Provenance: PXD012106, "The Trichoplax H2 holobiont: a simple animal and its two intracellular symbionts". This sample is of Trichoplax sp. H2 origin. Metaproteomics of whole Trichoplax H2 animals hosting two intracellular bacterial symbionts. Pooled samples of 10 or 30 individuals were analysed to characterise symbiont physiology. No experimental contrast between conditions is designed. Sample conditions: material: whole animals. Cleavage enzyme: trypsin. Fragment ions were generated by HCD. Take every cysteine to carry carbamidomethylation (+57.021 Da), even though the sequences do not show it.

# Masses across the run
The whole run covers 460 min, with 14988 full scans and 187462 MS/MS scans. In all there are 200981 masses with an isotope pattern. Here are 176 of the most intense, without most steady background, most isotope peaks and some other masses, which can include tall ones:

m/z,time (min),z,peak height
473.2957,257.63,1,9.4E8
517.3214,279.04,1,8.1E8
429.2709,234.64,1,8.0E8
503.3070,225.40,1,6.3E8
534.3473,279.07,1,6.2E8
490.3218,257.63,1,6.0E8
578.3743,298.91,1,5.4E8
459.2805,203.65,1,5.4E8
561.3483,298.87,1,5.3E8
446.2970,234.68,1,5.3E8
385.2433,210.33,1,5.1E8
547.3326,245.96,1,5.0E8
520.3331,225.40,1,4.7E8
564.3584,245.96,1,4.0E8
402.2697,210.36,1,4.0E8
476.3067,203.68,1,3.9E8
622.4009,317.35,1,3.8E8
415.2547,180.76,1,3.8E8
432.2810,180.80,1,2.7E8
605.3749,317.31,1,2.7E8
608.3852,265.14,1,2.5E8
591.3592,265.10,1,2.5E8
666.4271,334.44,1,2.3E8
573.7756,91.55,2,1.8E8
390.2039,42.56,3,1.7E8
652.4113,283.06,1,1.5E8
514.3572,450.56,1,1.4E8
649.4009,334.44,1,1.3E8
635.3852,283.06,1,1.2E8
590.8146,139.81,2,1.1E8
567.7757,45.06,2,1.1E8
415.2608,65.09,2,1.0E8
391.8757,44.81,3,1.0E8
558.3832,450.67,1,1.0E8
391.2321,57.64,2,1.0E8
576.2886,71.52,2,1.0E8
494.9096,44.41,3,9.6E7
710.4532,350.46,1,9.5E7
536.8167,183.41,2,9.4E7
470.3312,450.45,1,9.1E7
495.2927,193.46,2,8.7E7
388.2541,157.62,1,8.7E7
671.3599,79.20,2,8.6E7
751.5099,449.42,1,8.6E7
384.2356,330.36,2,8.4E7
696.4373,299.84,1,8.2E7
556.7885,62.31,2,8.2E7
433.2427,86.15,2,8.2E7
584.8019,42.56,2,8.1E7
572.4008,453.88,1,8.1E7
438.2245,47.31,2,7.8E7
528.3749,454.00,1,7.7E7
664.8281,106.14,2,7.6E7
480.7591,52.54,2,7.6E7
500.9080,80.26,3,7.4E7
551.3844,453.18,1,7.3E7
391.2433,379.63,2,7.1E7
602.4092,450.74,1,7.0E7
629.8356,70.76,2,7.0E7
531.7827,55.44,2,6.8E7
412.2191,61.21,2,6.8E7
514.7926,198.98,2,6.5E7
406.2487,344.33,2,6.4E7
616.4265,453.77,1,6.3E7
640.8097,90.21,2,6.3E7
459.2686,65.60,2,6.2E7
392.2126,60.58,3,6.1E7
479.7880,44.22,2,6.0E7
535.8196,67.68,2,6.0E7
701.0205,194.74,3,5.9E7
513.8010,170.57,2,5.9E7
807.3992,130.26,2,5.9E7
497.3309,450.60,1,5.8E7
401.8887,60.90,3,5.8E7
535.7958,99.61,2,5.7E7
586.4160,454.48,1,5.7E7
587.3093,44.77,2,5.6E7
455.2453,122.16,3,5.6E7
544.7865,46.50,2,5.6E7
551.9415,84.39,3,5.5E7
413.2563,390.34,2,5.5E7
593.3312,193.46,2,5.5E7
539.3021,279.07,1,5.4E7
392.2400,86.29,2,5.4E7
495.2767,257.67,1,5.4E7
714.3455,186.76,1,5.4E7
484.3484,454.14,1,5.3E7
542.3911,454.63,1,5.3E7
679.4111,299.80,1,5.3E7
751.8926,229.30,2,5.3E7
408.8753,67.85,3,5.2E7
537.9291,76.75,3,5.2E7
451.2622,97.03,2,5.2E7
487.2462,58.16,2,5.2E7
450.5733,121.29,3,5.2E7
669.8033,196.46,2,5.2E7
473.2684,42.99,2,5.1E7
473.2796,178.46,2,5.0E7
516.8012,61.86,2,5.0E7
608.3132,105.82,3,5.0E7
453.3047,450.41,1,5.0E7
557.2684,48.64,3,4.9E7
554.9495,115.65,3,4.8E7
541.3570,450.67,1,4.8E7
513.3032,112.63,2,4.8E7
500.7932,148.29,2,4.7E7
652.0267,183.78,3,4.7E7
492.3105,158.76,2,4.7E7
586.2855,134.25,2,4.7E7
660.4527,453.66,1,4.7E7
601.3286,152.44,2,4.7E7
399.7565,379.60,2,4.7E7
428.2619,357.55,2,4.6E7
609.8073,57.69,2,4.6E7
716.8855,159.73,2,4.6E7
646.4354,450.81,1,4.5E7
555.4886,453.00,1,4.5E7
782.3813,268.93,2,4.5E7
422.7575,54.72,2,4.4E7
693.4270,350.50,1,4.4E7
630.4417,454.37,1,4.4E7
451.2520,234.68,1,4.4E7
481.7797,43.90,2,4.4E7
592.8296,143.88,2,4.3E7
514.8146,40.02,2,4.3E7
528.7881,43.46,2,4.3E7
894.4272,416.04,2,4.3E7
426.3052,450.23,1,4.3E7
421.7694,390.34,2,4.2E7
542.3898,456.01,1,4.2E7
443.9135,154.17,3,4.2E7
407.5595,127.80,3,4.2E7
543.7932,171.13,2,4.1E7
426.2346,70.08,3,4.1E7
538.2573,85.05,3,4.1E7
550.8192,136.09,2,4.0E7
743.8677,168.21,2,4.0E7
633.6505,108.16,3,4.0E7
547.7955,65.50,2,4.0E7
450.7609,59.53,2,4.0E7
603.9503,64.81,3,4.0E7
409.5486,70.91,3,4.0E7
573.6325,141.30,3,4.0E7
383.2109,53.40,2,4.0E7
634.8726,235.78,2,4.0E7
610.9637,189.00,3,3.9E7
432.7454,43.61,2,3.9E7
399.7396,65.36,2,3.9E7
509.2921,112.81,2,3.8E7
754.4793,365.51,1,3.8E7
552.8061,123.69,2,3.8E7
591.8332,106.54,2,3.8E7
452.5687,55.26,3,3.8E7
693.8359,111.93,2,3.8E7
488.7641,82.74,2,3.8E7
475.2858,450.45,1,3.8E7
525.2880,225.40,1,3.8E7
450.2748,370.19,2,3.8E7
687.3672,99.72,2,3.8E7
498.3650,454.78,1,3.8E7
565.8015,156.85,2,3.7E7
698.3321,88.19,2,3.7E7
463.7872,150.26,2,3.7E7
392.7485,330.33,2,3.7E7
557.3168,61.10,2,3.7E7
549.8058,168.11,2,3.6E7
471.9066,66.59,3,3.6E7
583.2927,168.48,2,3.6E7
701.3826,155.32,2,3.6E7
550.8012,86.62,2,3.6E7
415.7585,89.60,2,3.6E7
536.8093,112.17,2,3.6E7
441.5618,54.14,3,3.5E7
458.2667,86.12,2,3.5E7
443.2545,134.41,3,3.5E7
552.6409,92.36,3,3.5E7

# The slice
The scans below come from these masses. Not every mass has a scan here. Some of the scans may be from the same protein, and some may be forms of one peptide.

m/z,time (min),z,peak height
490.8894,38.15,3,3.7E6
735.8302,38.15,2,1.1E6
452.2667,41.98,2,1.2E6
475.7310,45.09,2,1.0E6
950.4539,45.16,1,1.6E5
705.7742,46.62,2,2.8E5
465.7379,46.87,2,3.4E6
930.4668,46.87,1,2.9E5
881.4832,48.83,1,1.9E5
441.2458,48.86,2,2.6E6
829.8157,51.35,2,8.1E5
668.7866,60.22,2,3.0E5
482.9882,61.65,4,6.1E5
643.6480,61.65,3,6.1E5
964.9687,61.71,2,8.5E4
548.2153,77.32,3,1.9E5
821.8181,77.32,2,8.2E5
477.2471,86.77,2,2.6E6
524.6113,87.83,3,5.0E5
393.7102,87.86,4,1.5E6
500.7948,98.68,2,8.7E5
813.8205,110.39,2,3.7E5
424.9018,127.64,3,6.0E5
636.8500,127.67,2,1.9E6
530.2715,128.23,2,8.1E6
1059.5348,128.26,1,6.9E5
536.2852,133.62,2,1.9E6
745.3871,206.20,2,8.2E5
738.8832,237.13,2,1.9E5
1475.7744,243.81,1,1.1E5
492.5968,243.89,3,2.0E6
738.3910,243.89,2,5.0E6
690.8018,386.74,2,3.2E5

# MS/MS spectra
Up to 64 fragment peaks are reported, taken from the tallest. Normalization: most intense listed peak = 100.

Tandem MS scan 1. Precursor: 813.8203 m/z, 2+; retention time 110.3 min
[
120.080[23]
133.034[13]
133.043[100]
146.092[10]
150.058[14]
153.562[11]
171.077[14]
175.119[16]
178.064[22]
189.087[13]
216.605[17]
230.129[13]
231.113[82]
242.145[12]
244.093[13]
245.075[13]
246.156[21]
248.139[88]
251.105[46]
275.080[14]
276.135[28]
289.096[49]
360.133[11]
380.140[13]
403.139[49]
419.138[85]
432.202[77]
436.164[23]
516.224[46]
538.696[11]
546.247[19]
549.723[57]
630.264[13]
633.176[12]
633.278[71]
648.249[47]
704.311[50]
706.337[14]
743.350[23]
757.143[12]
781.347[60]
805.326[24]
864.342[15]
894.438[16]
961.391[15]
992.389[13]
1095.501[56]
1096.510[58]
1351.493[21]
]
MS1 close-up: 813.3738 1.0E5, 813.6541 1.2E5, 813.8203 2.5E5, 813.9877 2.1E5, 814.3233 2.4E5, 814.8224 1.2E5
Rank 1: QFCQANTEHMETM, 99%
From: ERAP1-like C-terminal domain-containing protein (TRIADDRAFT_55462, B3RUY9, Trichoplax adhaerens)
Fragment matches:
ion	m/z
imm. F	120.08
imm. C(cam)	133.04
y1	150.06
a2	248.14
y2	251.11
b2	276.14
internal CQA	360.13
y6-H2O^2	380.14
b3-NH3	419.14
b3	436.16
b9-H2O^2	549.72
y5	648.25
b8-H2O	961.39
y8	992.39
y11	1351.49

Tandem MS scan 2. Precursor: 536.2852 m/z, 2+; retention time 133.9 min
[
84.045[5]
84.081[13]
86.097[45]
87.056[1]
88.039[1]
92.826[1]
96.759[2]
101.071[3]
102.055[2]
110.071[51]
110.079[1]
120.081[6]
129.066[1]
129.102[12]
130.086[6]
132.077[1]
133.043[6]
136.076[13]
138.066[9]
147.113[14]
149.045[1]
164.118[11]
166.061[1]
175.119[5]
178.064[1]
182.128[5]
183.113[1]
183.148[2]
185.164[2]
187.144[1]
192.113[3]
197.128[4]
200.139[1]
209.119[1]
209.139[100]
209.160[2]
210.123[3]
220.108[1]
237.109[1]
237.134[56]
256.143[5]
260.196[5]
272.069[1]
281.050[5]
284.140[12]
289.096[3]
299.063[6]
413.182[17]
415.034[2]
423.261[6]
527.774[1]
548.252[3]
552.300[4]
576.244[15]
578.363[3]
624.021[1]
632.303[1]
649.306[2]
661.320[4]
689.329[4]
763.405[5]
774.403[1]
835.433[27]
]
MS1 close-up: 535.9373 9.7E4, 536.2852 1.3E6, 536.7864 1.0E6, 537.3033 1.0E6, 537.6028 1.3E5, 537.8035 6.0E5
Rank 1: HVPWEYIK, 99%
From: ERAP1-like C-terminal domain-containing protein (TRIADDRAFT_55462, B3RUY9, Trichoplax adhaerens)
Fragment matches:
ion	m/z
imm. E-H2O	84.05
imm. K-NH3	84.08
imm. L/I	86.10
imm. E	102.06
imm. H	110.07
y1-H2O	129.10
y1-NH3	130.09
imm. Y	136.08
y1	147.11
internal VP	197.13
a2	209.14
b2	237.13
internal PW-CO	256.14
y2	260.20
internal PW	284.14
internal PWE	413.18
y3	423.26
precursor-NH3^2	527.77
y4	552.30
internal PWEY	576.24
b5	649.31
internal PWEYI	689.33
y6	835.43

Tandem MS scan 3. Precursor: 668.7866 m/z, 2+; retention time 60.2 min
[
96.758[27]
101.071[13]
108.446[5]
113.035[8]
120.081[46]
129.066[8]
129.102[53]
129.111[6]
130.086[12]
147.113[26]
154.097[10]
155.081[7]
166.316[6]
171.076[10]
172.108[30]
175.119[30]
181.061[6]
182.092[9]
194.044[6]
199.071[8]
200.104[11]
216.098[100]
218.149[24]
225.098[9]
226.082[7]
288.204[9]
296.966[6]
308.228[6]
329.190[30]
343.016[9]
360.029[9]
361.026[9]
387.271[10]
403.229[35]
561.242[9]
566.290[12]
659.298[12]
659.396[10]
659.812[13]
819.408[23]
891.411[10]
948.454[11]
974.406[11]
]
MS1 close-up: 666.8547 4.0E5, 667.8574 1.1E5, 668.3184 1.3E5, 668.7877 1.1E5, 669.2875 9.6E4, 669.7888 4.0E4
Rank 1: TNFNM(ox)M(ox)YGQAK, 99%
From: ERAP1-like C-terminal domain-containing protein (TRIADDRAFT_55462, B3RUY9, Trichoplax adhaerens)
Fragment matches:
ion	m/z
imm. Q	101.07
imm. F	120.08
y1-H2O	129.10
y1-NH3	130.09
y1	147.11
b2-NH3	199.07
b2	216.10
y2	218.15
y4	403.23
y9^2	561.24
y5	566.29
y8	974.41

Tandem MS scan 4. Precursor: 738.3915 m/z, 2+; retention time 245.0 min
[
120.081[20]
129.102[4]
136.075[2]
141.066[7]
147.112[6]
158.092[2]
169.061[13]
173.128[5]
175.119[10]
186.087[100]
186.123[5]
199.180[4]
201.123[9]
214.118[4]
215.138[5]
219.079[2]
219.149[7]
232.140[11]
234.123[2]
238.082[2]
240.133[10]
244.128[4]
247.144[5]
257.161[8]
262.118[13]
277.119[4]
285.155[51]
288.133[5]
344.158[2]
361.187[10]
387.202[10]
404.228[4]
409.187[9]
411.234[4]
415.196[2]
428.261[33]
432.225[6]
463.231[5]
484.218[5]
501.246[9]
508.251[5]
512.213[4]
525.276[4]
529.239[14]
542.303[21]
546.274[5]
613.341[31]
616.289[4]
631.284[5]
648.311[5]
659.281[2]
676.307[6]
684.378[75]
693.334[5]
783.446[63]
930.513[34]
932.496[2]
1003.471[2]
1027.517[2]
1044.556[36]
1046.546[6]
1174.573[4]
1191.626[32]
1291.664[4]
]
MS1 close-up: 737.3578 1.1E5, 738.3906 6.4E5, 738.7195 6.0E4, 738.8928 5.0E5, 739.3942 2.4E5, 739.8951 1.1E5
Rank 1: ANVFNFVAANPVGR, 99%
From: ERAP1-like C-terminal domain-containing protein (TRIADDRAFT_55462, B3RUY9, Trichoplax adhaerens)
Fragment matches:
ion	m/z
imm. F	120.08
a2	158.09
b2-NH3	169.06
y1	175.12
b2	186.09
internal NV-CO	186.12
internal NV	214.12
internal VF-CO	219.15
y2	232.14
internal FN-CO	234.12
internal VF	247.14
a3	257.16
internal FN	262.12
b3	285.16
internal NVF	361.19
a4	404.23
internal FNF	409.19
y4-NH3	411.23
b4-NH3	415.20
y4	428.26
b4	432.23
internal VFNF	508.25
y5-NH3	525.28
b5-NH3	529.24
y5	542.30
y6	613.34
b6-NH3	676.31
y7	684.38
b6	693.33
y8	783.45
y9	930.51
y10	1044.56
y11	1191.63

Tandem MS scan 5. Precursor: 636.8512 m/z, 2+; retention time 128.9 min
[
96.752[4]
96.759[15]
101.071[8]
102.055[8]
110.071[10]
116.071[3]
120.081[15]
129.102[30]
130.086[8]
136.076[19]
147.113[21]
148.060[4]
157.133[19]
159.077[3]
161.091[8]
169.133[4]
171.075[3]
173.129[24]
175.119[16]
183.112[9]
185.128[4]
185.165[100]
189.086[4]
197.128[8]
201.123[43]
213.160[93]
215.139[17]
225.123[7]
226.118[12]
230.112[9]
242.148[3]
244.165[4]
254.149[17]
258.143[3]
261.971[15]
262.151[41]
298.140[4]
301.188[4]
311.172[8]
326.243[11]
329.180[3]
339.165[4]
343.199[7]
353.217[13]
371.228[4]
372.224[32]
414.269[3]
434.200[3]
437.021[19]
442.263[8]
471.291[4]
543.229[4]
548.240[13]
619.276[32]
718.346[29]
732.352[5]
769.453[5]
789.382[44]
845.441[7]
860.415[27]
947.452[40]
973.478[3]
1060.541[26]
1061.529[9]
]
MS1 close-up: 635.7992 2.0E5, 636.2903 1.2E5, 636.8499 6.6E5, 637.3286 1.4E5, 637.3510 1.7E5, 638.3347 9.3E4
Rank 1: IVLSAAVANGDSR, 99%
From: ERAP1-like C-terminal domain-containing protein (TRIADDRAFT_55462, B3RUY9, Trichoplax adhaerens)
Fragment matches:
ion	m/z
internal SA	159.08
internal LS-CO	173.13
y1	175.12
internal LS-H2O	183.11
a2	185.17
internal LS	201.12
b2	213.16
internal SAA	230.11
internal AAV	242.15
y2	262.15
b3	326.24
internal SAAV	329.18
internal LSAA	343.20
internal VLSA	371.23
y4	434.20
y5	548.24
y6	619.28
y7	718.35
y8	789.38
y9	860.42
y10	947.45
y11	1060.54

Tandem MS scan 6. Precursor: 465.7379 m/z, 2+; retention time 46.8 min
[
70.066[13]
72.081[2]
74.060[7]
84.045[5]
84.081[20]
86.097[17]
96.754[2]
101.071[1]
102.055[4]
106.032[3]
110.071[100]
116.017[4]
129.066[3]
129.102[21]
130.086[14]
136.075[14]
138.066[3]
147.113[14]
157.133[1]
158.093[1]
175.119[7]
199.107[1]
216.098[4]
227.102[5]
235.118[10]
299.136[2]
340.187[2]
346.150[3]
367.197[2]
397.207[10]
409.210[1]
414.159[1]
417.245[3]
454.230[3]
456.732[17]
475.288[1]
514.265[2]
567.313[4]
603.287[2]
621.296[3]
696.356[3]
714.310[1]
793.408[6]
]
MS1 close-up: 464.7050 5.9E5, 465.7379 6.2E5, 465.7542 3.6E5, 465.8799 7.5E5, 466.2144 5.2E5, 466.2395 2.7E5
Rank 1: HPELSGYK, 99%
From: ERAP1-like C-terminal domain-containing protein (TRIADDRAFT_55462, B3RUY9, Trichoplax adhaerens)
Fragment matches:
ion	m/z
imm. P	70.07
imm. E-H2O	84.05
imm. K-NH3	84.08
imm. L/I	86.10
imm. E	102.06
imm. H	110.07
y1-H2O	129.10
y1-NH3	130.09
imm. Y	136.08
y1	147.11
internal PE-CO	199.11
internal PE	227.10
b2	235.12
internal PEL	340.19
b3-H2O	346.15
y3	367.20
y7^2	397.21
y4	454.23
precursor-H2O^2	456.73
y5	567.31
b6-H2O	603.29
b6	621.30
y6	696.36
y7	793.41

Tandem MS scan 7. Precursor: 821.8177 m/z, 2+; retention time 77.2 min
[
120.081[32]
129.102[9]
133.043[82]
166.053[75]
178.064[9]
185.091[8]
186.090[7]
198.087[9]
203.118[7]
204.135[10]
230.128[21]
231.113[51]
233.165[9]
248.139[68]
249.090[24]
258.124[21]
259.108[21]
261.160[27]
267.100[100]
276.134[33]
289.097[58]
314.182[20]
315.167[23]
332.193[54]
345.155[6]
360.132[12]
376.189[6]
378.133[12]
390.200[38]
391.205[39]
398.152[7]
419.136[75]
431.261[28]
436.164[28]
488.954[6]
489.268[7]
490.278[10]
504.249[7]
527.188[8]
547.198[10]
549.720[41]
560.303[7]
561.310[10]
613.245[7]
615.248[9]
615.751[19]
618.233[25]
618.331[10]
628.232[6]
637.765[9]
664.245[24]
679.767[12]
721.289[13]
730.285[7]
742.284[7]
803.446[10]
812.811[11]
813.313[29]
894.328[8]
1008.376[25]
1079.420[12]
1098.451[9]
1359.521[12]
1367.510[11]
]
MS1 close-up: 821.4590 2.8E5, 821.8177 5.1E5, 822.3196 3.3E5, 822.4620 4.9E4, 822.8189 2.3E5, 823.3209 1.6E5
Compared with scan 1, this peptide measures about 15.99 Da heavier. Shared peaks include that scan's b2 and b3. Shifted by that mass: scan 1's y1 to 166.05, y2 to 267.10, y5 to 664.25, y8 to 1008.38, y11 to 1367.51.
Rank 1: QFCQANTEHMETM(ox), 99%
From: ERAP1-like C-terminal domain-containing protein (TRIADDRAFT_55462, B3RUY9, Trichoplax adhaerens)
Fragment matches:
ion	m/z
imm. F	120.08
imm. C(cam)	133.04
y1	166.05
a2	248.14
y2-H2O	249.09
b2-H2O	258.12
b2-NH3	259.11
y2	267.10
b2	276.13
internal CQ	289.10
internal CQA	360.13
y3-H2O	378.13
b3-NH3	419.14
b3	436.16
y4	527.19
b4-NH3	547.20
b9-H2O^2	549.72
b10-H2O^2	615.25
b5-NH3	618.23
y5	664.25
b11-H2O^2	679.77
b12-H2O^2	730.29
precursor-H2O^2	812.81
precursor-NH3^2	813.31
y7	894.33
y8	1008.38
y9	1079.42
b9-H2O	1098.45
b11-NH3	1359.52
y11	1367.51

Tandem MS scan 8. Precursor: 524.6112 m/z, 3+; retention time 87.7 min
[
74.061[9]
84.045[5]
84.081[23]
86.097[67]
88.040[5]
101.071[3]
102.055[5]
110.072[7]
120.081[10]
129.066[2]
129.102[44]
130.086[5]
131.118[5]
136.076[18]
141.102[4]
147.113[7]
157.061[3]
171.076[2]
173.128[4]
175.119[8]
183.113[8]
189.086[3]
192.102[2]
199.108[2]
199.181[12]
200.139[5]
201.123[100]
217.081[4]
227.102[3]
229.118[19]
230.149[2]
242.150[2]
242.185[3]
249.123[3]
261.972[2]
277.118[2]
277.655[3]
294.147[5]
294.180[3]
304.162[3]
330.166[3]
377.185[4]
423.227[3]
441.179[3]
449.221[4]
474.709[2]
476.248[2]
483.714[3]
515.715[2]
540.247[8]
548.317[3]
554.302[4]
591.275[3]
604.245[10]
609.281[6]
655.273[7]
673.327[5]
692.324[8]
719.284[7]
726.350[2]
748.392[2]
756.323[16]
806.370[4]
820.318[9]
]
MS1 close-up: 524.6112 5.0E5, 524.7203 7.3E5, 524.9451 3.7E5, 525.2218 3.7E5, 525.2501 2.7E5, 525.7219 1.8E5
Rank 1: ILKFENTGDHLER, 99%
From: ERAP1-like C-terminal domain-containing protein (TRIADDRAFT_55462, B3RUY9, Trichoplax adhaerens)
Fragment matches:
ion	m/z
imm. T	74.06
imm. E-H2O	84.05
imm. K-NH3	84.08
imm. L/I	86.10
imm. D	88.04
imm. E	102.06
imm. H	110.07
imm. F	120.08
y1	175.12
a2	199.18
y4^2	277.66
y2	304.16
y11^3	449.22
y4	554.30
y10^2	609.28
y11^2	673.33
y6	726.35

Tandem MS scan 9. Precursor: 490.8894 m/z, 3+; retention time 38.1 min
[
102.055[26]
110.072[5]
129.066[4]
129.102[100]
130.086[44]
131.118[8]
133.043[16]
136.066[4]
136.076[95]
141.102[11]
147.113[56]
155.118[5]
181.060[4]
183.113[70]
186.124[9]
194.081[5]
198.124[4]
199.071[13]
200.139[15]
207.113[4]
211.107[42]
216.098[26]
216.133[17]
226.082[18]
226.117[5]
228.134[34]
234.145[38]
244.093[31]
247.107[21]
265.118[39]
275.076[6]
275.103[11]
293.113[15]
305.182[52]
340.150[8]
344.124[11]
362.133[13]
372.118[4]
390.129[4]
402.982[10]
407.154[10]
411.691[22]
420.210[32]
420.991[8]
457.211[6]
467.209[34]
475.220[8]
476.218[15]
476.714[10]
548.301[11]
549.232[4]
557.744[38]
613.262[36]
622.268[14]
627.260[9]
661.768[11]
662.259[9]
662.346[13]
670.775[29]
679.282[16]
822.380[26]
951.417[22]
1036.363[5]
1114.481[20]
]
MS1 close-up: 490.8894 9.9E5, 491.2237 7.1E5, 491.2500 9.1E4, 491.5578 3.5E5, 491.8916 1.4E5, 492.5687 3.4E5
Rank 1: LNEYECNKDASK, 99%
From: ERAP1-like C-terminal domain-containing protein (TRIADDRAFT_55462, B3RUY9, Trichoplax adhaerens)
Fragment matches:
ion	m/z
imm. E	102.06
y1-H2O	129.10
y1-NH3	130.09
imm. C(cam)	133.04
imm. Y	136.08
y1	147.11
a2	200.14
b2-NH3	211.11
internal NE-CO	216.10
y2-H2O	216.13
internal NE-H2O	226.08
b2	228.13
y2	234.15
internal NE	244.09
internal EY-CO	265.12
internal EY-H2O	275.10
internal EY	293.11
y3	305.18
b3-NH3	340.15
internal NEY	407.15
y7^2	411.69
y4	420.21
y8-H2O^2	467.21
y8^2	476.22
y5	548.30
y9-NH3^2	549.23
y9^2	557.74
y10-H2O^2	613.26
y10^2	622.27
y6	662.35
y11-NH3^2	670.78
y11^2	679.28
y7	822.38
y8	951.42
y9	1114.48

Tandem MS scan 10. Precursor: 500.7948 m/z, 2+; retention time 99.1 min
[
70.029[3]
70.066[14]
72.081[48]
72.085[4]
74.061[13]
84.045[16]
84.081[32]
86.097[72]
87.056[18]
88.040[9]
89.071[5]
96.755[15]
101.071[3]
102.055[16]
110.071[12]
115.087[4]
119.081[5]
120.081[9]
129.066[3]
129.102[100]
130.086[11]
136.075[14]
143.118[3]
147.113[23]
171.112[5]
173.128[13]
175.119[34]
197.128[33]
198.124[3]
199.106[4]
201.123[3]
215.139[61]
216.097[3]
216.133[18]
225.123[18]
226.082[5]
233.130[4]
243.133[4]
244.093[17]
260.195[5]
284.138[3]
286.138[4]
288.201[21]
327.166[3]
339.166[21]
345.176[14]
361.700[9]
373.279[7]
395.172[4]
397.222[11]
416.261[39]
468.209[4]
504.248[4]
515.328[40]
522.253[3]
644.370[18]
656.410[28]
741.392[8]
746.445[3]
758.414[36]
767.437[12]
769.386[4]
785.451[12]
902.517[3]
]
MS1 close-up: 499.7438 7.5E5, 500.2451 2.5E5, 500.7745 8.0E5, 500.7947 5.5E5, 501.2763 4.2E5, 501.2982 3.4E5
Rank 1: SKEPWLLK, 98%
From: ERAP1-like C-terminal domain-containing protein (TRIADDRAFT_55462, B3RUY9, Trichoplax adhaerens)
Fragment matches:
ion	m/z
imm. P	70.07
imm. E-H2O	84.05
imm. K-NH3	84.08
imm. L/I	86.10
imm. E	102.06
y1-H2O	129.10
y1-NH3	130.09
y1	147.11
b2-H2O	198.12
b2-NH3	199.11
b2	216.13
y2	260.20
b3-H2O	327.17
b3	345.18
y3	373.28
internal PWL	397.22
y5	656.41
b6	741.39
y6-H2O	767.44
y6	785.45
Likely interfering peptide: ELNEVQLR, charge 2, m/z 500.77; its peaks: y1 175.12, b2 243.13, y2 288.20, y3 416.26, y4 515.33, y5 644.37, y6 758.41

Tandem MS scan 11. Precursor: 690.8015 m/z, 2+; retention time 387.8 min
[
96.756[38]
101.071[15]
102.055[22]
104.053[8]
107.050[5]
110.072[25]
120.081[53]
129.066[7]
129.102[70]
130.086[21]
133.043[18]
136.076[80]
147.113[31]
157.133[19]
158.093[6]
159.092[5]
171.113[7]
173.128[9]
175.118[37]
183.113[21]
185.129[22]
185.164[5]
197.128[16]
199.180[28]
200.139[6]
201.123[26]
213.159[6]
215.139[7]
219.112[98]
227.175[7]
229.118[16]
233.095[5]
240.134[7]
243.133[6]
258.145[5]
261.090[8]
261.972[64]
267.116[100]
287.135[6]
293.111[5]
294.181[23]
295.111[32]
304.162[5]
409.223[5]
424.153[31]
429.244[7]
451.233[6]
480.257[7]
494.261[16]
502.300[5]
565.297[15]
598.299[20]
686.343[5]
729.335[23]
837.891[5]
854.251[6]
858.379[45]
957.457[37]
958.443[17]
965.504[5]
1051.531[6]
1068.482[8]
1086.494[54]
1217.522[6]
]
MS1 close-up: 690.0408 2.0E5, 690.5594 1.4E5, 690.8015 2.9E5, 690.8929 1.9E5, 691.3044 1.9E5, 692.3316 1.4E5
Rank 1: YMEVEMFFER, 99%
From: ERAP1-like C-terminal domain-containing protein (TRIADDRAFT_55462, B3RUY9, Trichoplax adhaerens)
Fragment matches:
ion	m/z
imm. E	102.06
imm. M	104.05
imm. F	120.08
imm. Y	136.08
y1-NH3	158.09
y1	175.12
internal EV-CO	201.12
internal EV	229.12
internal ME-CO	233.10
internal ME	261.09
a2	267.12
y2-NH3	287.14
b2	295.11
y2	304.16
b3	424.15
y3	451.23
y4	598.30
y5	729.34
y6	858.38
y7	957.46
y8-H2O	1068.48
y8	1086.49
y9	1217.52

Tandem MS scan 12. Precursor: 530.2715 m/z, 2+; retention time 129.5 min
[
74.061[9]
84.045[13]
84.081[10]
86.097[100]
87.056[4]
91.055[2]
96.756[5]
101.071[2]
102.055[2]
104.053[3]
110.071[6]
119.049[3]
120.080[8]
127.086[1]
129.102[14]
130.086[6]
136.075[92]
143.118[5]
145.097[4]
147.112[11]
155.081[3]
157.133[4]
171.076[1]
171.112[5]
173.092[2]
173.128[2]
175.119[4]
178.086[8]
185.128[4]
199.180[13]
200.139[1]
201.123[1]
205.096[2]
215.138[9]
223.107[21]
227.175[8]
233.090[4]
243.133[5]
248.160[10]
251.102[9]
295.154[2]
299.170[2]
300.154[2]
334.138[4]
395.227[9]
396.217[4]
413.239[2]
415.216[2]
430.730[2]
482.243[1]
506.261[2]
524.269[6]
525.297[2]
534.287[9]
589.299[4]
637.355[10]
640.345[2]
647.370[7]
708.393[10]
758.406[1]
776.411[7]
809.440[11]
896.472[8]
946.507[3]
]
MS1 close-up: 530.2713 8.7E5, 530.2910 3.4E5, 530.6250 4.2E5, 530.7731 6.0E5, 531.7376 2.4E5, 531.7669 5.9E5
Rank 1: YSTALEFTK, 99%
From: ERAP1-like C-terminal domain-containing protein (TRIADDRAFT_55462, B3RUY9, Trichoplax adhaerens)
Fragment matches:
ion	m/z
imm. T	74.06
imm. E-H2O	84.05
imm. K-NH3	84.08
imm. L/I	86.10
imm. E	102.06
imm. F	120.08
y1-H2O	129.10
y1-NH3	130.09
imm. Y	136.08
internal TA-CO	145.10
y1	147.11
internal TA-H2O	155.08
internal AL-CO	157.13
internal TA	173.09
internal AL	185.13
internal LE-CO	215.14
a2	223.11
b2-H2O	233.09
internal LE	243.13
y2	248.16
b2	251.10
b3-H2O	334.14
y3	395.23
y7-H2O^2	396.22
internal TALE	415.22
y4-H2O	506.26
y4	524.27
y5	637.36
y6	708.39
y7	809.44
y8	896.47
Likely interfering peptide: LGIEIGQTTK, charge 2, m/z 530.31; its peaks: b2 171.11, b4 413.24, y5 534.29, y6 647.37, y7 776.41

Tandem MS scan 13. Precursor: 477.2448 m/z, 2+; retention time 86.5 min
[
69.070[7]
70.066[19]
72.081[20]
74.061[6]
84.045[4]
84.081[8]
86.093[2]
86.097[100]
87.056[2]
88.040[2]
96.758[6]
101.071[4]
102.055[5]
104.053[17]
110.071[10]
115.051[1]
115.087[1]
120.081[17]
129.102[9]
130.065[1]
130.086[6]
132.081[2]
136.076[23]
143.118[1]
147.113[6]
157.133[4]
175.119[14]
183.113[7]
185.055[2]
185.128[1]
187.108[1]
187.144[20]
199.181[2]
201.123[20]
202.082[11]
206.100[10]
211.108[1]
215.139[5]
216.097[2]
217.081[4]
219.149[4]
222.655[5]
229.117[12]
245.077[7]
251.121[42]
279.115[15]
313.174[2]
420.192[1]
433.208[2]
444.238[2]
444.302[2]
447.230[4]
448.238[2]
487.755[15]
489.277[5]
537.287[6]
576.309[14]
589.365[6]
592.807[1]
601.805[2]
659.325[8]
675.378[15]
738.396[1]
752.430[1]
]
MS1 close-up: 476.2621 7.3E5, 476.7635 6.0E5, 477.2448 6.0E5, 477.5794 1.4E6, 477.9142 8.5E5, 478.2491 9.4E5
Rank 1: MFVSSVQR, 90%
From: ERAP1-like C-terminal domain-containing protein (TRIADDRAFT_55462, B3RUY9, Trichoplax adhaerens)
Fragment matches:
ion	m/z
imm. V	72.08
imm. Q-NH3	84.05
imm. Q	101.07
imm. M	104.05
imm. F	120.08
y1	175.12
a2	251.12
b2	279.12
y4	489.28
y5	576.31
y6	675.38

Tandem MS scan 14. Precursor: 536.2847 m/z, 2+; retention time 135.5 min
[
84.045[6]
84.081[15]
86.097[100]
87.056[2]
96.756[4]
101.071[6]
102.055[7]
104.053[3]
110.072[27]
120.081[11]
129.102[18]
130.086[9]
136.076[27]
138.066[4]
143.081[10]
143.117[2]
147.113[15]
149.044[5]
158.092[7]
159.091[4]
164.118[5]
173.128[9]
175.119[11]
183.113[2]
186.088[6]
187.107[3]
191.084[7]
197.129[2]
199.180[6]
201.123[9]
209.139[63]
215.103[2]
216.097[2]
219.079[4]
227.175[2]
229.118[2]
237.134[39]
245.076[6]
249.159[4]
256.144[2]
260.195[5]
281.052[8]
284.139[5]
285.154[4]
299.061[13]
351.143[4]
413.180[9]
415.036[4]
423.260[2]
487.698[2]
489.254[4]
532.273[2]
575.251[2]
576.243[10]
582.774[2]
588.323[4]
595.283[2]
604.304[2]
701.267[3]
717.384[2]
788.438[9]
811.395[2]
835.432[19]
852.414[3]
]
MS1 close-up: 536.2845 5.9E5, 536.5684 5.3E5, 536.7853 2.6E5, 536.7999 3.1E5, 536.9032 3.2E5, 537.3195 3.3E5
The same precursor as scan 2, but 2 min later. Shared peaks include scan 2's b2, y1, y2, y3 and y6.
Rank 1: HVPWEYIK, 98%
From: ERAP1-like C-terminal domain-containing protein (TRIADDRAFT_55462, B3RUY9, Trichoplax adhaerens)
Fragment matches:
ion	m/z
imm. E-H2O	84.05
imm. K-NH3	84.08
imm. L/I	86.10
imm. E	102.06
imm. H	110.07
y1-H2O	129.10
y1-NH3	130.09
imm. Y	136.08
y1	147.11
imm. W	159.09
internal VP	197.13
a2	209.14
b2	237.13
internal PW-CO	256.14
y2	260.20
internal PW	284.14
internal PWE	413.18
y3	423.26
internal PWEY	576.24
y6	835.43
Likely interfering peptide: NAVTVVWQR, charge 2, m/z 536.80; its peaks: y1 175.12, b2 186.09, b3 285.15, y3 489.25, y4 588.32, y6 788.44

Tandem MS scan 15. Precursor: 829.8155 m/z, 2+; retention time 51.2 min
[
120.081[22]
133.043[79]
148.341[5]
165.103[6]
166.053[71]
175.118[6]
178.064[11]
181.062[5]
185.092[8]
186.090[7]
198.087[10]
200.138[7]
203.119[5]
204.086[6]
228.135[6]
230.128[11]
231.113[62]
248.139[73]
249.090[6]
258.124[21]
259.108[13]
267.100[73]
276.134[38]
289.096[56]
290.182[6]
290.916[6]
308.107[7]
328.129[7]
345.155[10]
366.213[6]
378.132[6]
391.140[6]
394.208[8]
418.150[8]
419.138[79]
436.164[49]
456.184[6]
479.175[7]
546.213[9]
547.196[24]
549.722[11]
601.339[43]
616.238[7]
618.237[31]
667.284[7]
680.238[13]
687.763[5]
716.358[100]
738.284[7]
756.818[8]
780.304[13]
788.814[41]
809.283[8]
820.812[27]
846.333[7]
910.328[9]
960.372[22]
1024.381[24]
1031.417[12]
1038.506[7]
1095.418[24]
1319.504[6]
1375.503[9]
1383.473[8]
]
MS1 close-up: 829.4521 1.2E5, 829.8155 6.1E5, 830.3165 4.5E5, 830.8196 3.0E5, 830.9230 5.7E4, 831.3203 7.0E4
Compared with scan 7, this peptide measures about 16.00 Da heavier. Shared peaks include scan 7's b2, b3, y1 and y2. Moved by the same mass: scan 7's y5 to 680.24, y7 to 910.33, y8 to 1024.38, y9 to 1095.42.
Rank 1: QFCQANTEHM(ox)ETM(ox), 99%
From: ERAP1-like C-terminal domain-containing protein (TRIADDRAFT_55462, B3RUY9, Trichoplax adhaerens)
Fragment matches:
ion	m/z
imm. F	120.08
imm. C(cam)	133.04
y1	166.05
a2	248.14
y2-H2O	249.09
b2-H2O	258.12
b2-NH3	259.11
y2	267.10
b2	276.13
internal CQ	289.10
internal FC	308.11
y3-H2O	378.13
b3-H2O	418.15
b3-NH3	419.14
b3	436.16
b4-H2O	546.21
b4-NH3	547.20
b9-H2O^2	549.72
y5-CH4SO	616.24
b5-NH3	618.24
y5	680.24
b11-H2O^2	687.76
b12-H2O^2	738.28
y6	809.28
precursor-H2O^2	820.81
y7-CH4SO	846.33
y7	910.33
y8-CH4SO	960.37
y8	1024.38
y9	1095.42
y11-CH4SO	1319.50
b11-NH3	1375.50
y11	1383.47

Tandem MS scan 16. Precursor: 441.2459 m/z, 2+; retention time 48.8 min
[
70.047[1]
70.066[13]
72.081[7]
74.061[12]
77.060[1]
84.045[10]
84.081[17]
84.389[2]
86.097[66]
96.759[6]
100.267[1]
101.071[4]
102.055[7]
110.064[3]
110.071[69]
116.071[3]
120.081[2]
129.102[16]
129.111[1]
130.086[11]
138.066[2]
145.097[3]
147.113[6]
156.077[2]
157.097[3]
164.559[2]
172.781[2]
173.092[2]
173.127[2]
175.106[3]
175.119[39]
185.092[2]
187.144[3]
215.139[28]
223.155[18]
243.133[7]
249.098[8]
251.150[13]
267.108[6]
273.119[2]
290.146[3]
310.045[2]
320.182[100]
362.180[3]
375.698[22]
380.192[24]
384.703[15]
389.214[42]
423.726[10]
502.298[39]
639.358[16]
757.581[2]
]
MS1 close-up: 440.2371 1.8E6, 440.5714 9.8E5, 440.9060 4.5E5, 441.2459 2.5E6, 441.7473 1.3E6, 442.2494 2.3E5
Rank 1: LEHIVDR, 99%
From: ERAP1-like C-terminal domain-containing protein (TRIADDRAFT_55462, B3RUY9, Trichoplax adhaerens)
Fragment matches:
ion	m/z
imm. V	72.08
imm. E-H2O	84.05
imm. L/I	86.10
imm. E	102.06
imm. H	110.07
y1	175.12
a2	215.14
internal HI-CO	223.16
b2	243.13
internal EH-H2O	249.10
internal HI	251.15
internal EH	267.11
y2-NH3	273.12
y2	290.15
y5^2	320.18
b3-H2O	362.18
y6-H2O^2	375.70
b3	380.19
y6^2	384.70
y3	389.21
y4	502.30
y5	639.36

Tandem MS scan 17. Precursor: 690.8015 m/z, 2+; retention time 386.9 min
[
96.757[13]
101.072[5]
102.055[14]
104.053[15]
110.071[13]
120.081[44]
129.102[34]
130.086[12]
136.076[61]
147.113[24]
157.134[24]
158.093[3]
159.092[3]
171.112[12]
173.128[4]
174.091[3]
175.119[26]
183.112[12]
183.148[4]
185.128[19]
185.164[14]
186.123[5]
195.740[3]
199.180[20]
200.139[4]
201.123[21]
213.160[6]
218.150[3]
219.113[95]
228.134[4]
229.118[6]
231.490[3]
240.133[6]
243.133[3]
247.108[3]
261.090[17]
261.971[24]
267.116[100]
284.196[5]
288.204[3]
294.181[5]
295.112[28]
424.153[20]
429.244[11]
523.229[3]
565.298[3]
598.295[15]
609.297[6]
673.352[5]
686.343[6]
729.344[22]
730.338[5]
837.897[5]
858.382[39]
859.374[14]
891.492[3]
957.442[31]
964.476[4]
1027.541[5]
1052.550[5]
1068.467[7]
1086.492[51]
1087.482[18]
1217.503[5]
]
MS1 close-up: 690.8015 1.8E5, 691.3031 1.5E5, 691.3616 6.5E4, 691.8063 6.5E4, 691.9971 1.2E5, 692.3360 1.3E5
The same precursor as scan 11. The peaks in common include that scan's b2, b3, y1, y4, y5, y6, y7 and y8.
Rank 1: YMEVEMFFER, 99%
From: ERAP1-like C-terminal domain-containing protein (TRIADDRAFT_55462, B3RUY9, Trichoplax adhaerens)
Fragment matches:
ion	m/z
imm. E	102.06
imm. M	104.05
imm. F	120.08
imm. Y	136.08
y1-NH3	158.09
y1	175.12
internal EV-CO	201.12
internal EV	229.12
internal ME	261.09
a2	267.12
b2	295.11
b3	424.15
b4	523.23
y4	598.30
y5	729.34
y6	858.38
y7	957.44
y8-H2O	1068.47
y8	1086.49

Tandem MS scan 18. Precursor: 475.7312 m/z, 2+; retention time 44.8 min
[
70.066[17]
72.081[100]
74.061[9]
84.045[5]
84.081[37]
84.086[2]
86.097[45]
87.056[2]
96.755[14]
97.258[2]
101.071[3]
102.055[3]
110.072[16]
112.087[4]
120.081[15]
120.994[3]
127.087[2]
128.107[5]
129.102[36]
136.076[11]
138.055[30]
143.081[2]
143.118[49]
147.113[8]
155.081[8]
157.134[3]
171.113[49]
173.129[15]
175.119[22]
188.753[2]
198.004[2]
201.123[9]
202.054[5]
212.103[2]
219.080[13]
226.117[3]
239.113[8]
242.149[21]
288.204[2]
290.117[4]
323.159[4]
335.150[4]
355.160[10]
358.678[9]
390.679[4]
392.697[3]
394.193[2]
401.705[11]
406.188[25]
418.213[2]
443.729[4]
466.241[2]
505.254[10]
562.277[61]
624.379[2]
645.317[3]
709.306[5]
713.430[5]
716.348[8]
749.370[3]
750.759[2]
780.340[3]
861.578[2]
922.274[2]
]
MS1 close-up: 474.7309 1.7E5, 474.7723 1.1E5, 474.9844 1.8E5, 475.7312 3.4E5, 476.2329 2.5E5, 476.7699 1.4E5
Rank 1: VAAM(ox)GVACR, 99%
From: ERAP1-like C-terminal domain-containing protein (TRIADDRAFT_55462, B3RUY9, Trichoplax adhaerens)
Fragment matches:
ion	m/z
imm. V	72.08
imm. R-NH3	112.09
internal AA	143.08
a2	143.12
b2	171.11
y1	175.12
internal AM(ox)	219.08
b3	242.15
internal AAM(ox)	290.12
y6-CH4SO^2	323.16
y2	335.15
y6^2	355.16
y7-CH4SO^2	358.68
y7^2	390.68
y3	406.19
precursor-CH4SO^2	443.73
y4	505.25
y5	562.28
y6-CH4SO	645.32
y6	709.31
y7-CH4SO	716.35

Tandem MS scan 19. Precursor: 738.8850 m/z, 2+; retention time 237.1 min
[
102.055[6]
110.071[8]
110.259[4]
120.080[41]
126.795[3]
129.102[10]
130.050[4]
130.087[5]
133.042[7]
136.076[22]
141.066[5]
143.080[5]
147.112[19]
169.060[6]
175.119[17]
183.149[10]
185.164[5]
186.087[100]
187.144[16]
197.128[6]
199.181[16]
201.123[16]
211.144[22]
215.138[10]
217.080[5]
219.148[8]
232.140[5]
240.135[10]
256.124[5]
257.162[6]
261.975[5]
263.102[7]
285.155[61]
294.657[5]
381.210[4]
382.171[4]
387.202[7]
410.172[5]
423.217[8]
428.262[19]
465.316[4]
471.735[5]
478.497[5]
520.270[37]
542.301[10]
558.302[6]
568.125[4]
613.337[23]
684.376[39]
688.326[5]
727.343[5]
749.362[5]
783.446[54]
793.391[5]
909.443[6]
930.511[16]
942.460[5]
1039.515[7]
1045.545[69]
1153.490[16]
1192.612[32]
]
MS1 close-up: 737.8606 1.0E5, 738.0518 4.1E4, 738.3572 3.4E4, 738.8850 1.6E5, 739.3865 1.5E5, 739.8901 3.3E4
Relative to scan 4, the neutral mass is about 0.99 Da heavier. Shared peaks include scan 4's y1, y2, y4, y5, y6, y7, y8 and y9. Shifted by that mass: that scan's y10 to 1045.55, y11 to 1192.61.
Rank 1: ANVFN(deam)FVAANPVGR, 99%
From: ERAP1-like C-terminal domain-containing protein (TRIADDRAFT_55462, B3RUY9, Trichoplax adhaerens)
Fragment matches:
ion	m/z
imm. F	120.08
internal AA	143.08
b2-NH3	169.06
y1	175.12
b2	186.09
internal PV	197.13
y2	232.14
a3	257.16
internal FN(deam)	263.10
b3	285.16
internal FN(deam)F	410.17
y4	428.26
y5	542.30
y6	613.34
y7	684.38
y8	783.45
b7	793.39
y9	930.51
y10	1045.55
y11	1192.61

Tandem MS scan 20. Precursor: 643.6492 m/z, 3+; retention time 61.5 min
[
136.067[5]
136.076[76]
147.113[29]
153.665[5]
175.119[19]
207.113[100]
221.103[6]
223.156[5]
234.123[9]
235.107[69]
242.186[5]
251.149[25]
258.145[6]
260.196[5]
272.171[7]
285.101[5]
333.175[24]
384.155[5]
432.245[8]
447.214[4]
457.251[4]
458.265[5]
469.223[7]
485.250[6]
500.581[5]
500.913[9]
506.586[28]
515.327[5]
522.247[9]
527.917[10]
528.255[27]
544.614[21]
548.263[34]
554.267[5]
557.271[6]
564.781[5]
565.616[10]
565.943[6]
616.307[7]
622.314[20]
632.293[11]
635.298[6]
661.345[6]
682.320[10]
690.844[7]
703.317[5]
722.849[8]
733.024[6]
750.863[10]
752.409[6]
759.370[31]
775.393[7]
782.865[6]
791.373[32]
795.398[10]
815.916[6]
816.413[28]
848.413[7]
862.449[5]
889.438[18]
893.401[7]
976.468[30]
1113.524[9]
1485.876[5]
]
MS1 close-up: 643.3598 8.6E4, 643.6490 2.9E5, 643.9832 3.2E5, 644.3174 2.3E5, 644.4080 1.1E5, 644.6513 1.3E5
Rank 1: AYIHM(ox)ALHSNNLSQGEK, 99%
From: ERAP1-like C-terminal domain-containing protein (TRIADDRAFT_55462, B3RUY9, Trichoplax adhaerens)
Fragment matches:
ion	m/z
imm. Y	136.08
y1	147.11
a2	207.11
internal IH-CO	223.16
b4-H2O^2	234.12
b2	235.11
internal IH	251.15
y2-H2O	258.15
internal HM(ox)	285.10
y3	333.18
a4	457.25
internal IHM(ox)A	469.22
b4	485.25
y14^3	527.92
y5	548.26
y10^2	557.27
y15^3	565.62
precursor-CH4SO^3	622.31
b5	632.29
y6	661.35
b12-H2O^2	682.32
y13-CH4SO^2	690.84
b6	703.32
y13^2	722.85
b7-CH4SO	752.41
y14-CH4SO^2	759.37
y7	775.39
y14-NH3^2	782.87
y14^2	791.37
b7	816.41
y8	889.44
y9	976.47
y10	1113.52

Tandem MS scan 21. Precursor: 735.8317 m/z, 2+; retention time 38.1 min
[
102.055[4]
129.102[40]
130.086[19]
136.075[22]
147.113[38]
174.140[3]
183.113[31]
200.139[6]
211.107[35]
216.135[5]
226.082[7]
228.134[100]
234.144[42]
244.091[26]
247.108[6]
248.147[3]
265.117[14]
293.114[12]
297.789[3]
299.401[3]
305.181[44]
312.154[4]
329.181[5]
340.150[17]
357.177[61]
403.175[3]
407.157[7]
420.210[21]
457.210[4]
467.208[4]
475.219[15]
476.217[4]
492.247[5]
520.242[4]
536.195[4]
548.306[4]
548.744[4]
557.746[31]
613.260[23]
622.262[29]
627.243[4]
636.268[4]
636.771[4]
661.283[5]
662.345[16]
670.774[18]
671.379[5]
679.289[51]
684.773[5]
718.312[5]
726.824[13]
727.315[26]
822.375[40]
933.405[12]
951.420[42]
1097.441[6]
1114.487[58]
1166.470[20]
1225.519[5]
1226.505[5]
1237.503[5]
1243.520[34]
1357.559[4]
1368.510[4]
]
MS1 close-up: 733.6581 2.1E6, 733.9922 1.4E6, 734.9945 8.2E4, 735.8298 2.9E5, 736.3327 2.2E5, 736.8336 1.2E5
Same neutral mass as scan 9, at another charge and at about the same time. Recurring here: that scan's y6, y7, y8, y8^2, y9, y9^2, y10^2 and y11^2.
Rank 1: LNEYECNKDASK, 99%
From: ERAP1-like C-terminal domain-containing protein (TRIADDRAFT_55462, B3RUY9, Trichoplax adhaerens)
Fragment matches:
ion	m/z
imm. E	102.06
y1-H2O	129.10
y1-NH3	130.09
imm. Y	136.08
y1	147.11
a2	200.14
b2-NH3	211.11
y2-H2O	216.14
internal NE-H2O	226.08
b2	228.13
y2	234.14
internal NE	244.09
internal EY-CO	265.12
internal EY	293.11
y3	305.18
a3	329.18
b3-NH3	340.15
b3	357.18
y4-NH3	403.18
internal NEY	407.16
y4	420.21
y8-H2O^2	467.21
y8^2	476.22
a4	492.25
b4	520.24
internal NEYE	536.20
y5	548.31
y9-H2O^2	548.74
y9^2	557.75
y10-H2O^2	613.26
y10^2	622.26
y6	662.35
y11-NH3^2	670.77
y11^2	679.29
precursor-H2O^2	726.82
precursor-NH3^2	727.32
y7	822.38
y8-H2O	933.41
y8	951.42
y9-NH3	1097.44
y9	1114.49
b9	1166.47
y10-H2O	1225.52
y10-NH3	1226.51
b10	1237.50
y10	1243.52
y11	1357.56

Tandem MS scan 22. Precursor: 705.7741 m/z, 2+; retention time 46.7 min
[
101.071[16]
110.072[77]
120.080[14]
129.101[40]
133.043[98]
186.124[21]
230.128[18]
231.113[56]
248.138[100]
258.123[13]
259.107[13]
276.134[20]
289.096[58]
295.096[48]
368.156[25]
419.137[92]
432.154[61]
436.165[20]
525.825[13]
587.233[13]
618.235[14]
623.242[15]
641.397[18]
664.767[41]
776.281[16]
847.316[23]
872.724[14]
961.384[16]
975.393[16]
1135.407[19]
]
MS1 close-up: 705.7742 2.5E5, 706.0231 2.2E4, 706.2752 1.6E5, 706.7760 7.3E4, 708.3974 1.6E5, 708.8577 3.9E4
Against scan 7, this peptide measures about 232.09 Da lighter. Shared peaks include that scan's b2 and b3. Shifted by that mass: that scan's y4 to 295.10 (y2 here), y5 to 432.15 (y3 here), y8 to 776.28 (y6 here), y9 to 847.32 (y7 here), y11 to 1135.41 (y9 here).
Rank 1: QFCQANTEHM(ox)E, 99%
From: ERAP1-like C-terminal domain-containing protein (TRIADDRAFT_55462, B3RUY9, Trichoplax adhaerens)
Fragment matches:
ion	m/z
a1	101.07
imm. H	110.07
imm. F	120.08
imm. C(cam)	133.04
a2	248.14
b2-H2O	258.12
b2-NH3	259.11
b2	276.13
internal CQ	289.10
y2	295.10
y3-CH4SO	368.16
b3-NH3	419.14
y3	432.15
b3	436.17
b5-NH3	618.24
b10-H2O^2	623.24
y6	776.28
y7	847.32
b8-H2O	961.38
y8	975.39
y9	1135.41

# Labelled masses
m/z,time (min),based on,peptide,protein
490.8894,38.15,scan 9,LNEYECNKDASK,ERAP1-like C-terminal domain-containing protein (B3RUY9)
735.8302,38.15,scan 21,LNEYECNKDASK,ERAP1-like C-terminal domain-containing protein (B3RUY9)
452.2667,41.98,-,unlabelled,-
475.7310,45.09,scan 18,VAAM(ox)GVACR,ERAP1-like C-terminal domain-containing protein (B3RUY9)
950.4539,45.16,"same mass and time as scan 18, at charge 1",VAAM(ox)GVACR,ERAP1-like C-terminal domain-containing protein (B3RUY9)
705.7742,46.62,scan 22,QFCQANTEHM(ox)E,ERAP1-like C-terminal domain-containing protein (B3RUY9)
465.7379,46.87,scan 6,HPELSGYK,ERAP1-like C-terminal domain-containing protein (B3RUY9)
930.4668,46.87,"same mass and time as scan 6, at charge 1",HPELSGYK,ERAP1-like C-terminal domain-containing protein (B3RUY9)
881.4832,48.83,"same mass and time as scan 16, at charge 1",LEHIVDR,ERAP1-like C-terminal domain-containing protein (B3RUY9)
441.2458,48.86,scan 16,LEHIVDR,ERAP1-like C-terminal domain-containing protein (B3RUY9)
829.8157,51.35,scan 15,QFCQANTEHM(ox)ETM(ox),ERAP1-like C-terminal domain-containing protein (B3RUY9)
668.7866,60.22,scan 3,TNFNM(ox)M(ox)YGQAK,ERAP1-like C-terminal domain-containing protein (B3RUY9)
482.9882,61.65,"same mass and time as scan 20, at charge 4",AYIHM(ox)ALHSNNLSQGEK,ERAP1-like C-terminal domain-containing protein (B3RUY9)
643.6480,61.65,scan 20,AYIHM(ox)ALHSNNLSQGEK,ERAP1-like C-terminal domain-containing protein (B3RUY9)
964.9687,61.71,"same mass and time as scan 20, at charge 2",AYIHM(ox)ALHSNNLSQGEK,ERAP1-like C-terminal domain-containing protein (B3RUY9)
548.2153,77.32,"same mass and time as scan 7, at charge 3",QFCQANTEHMETM(ox),ERAP1-like C-terminal domain-containing protein (B3RUY9)
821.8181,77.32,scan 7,QFCQANTEHMETM(ox),ERAP1-like C-terminal domain-containing protein (B3RUY9)
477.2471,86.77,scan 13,MFVSSVQR,ERAP1-like C-terminal domain-containing protein (B3RUY9)
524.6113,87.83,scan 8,ILKFENTGDHLER,ERAP1-like C-terminal domain-containing protein (B3RUY9)
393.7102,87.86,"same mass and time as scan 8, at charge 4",ILKFENTGDHLER,ERAP1-like C-terminal domain-containing protein (B3RUY9)
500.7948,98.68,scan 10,SKEPWLLK,ERAP1-like C-terminal domain-containing protein (B3RUY9)
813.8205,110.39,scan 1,QFCQANTEHMETM,ERAP1-like C-terminal domain-containing protein (B3RUY9)
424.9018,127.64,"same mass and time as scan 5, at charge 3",IVLSAAVANGDSR,ERAP1-like C-terminal domain-containing protein (B3RUY9)
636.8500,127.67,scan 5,IVLSAAVANGDSR,ERAP1-like C-terminal domain-containing protein (B3RUY9)
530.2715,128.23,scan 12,YSTALEFTK,ERAP1-like C-terminal domain-containing protein (B3RUY9)
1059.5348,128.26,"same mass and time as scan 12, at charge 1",YSTALEFTK,ERAP1-like C-terminal domain-containing protein (B3RUY9)
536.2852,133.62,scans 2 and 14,HVPWEYIK,ERAP1-like C-terminal domain-containing protein (B3RUY9)
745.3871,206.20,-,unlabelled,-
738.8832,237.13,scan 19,ANVFN(deam)FVAANPVGR,ERAP1-like C-terminal domain-containing protein (B3RUY9)
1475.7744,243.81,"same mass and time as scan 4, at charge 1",ANVFNFVAANPVGR,ERAP1-like C-terminal domain-containing protein (B3RUY9)
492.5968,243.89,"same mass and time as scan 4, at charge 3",ANVFNFVAANPVGR,ERAP1-like C-terminal domain-containing protein (B3RUY9)
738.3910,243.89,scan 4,ANVFNFVAANPVGR,ERAP1-like C-terminal domain-containing protein (B3RUY9)
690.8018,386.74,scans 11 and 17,YMEVEMFFER,ERAP1-like C-terminal domain-containing protein (B3RUY9)

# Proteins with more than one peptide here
- Scans 1, 2, 3, 4, 5, 6, 7, 8, 9, 10, 11, 12, 13, 14, 15, 16, 17, 18, 19, 20, 21 and 22: 16 peptides of ERAP1-like C-terminal domain-containing protein (TRIADDRAFT_55462, B3RUY9, Trichoplax adhaerens). These scans cover residues 4-12, 30-36, 60-72, 76-96, 116-128, 156-213, 224-231, 238-255 and 278-290 of its 290 residues.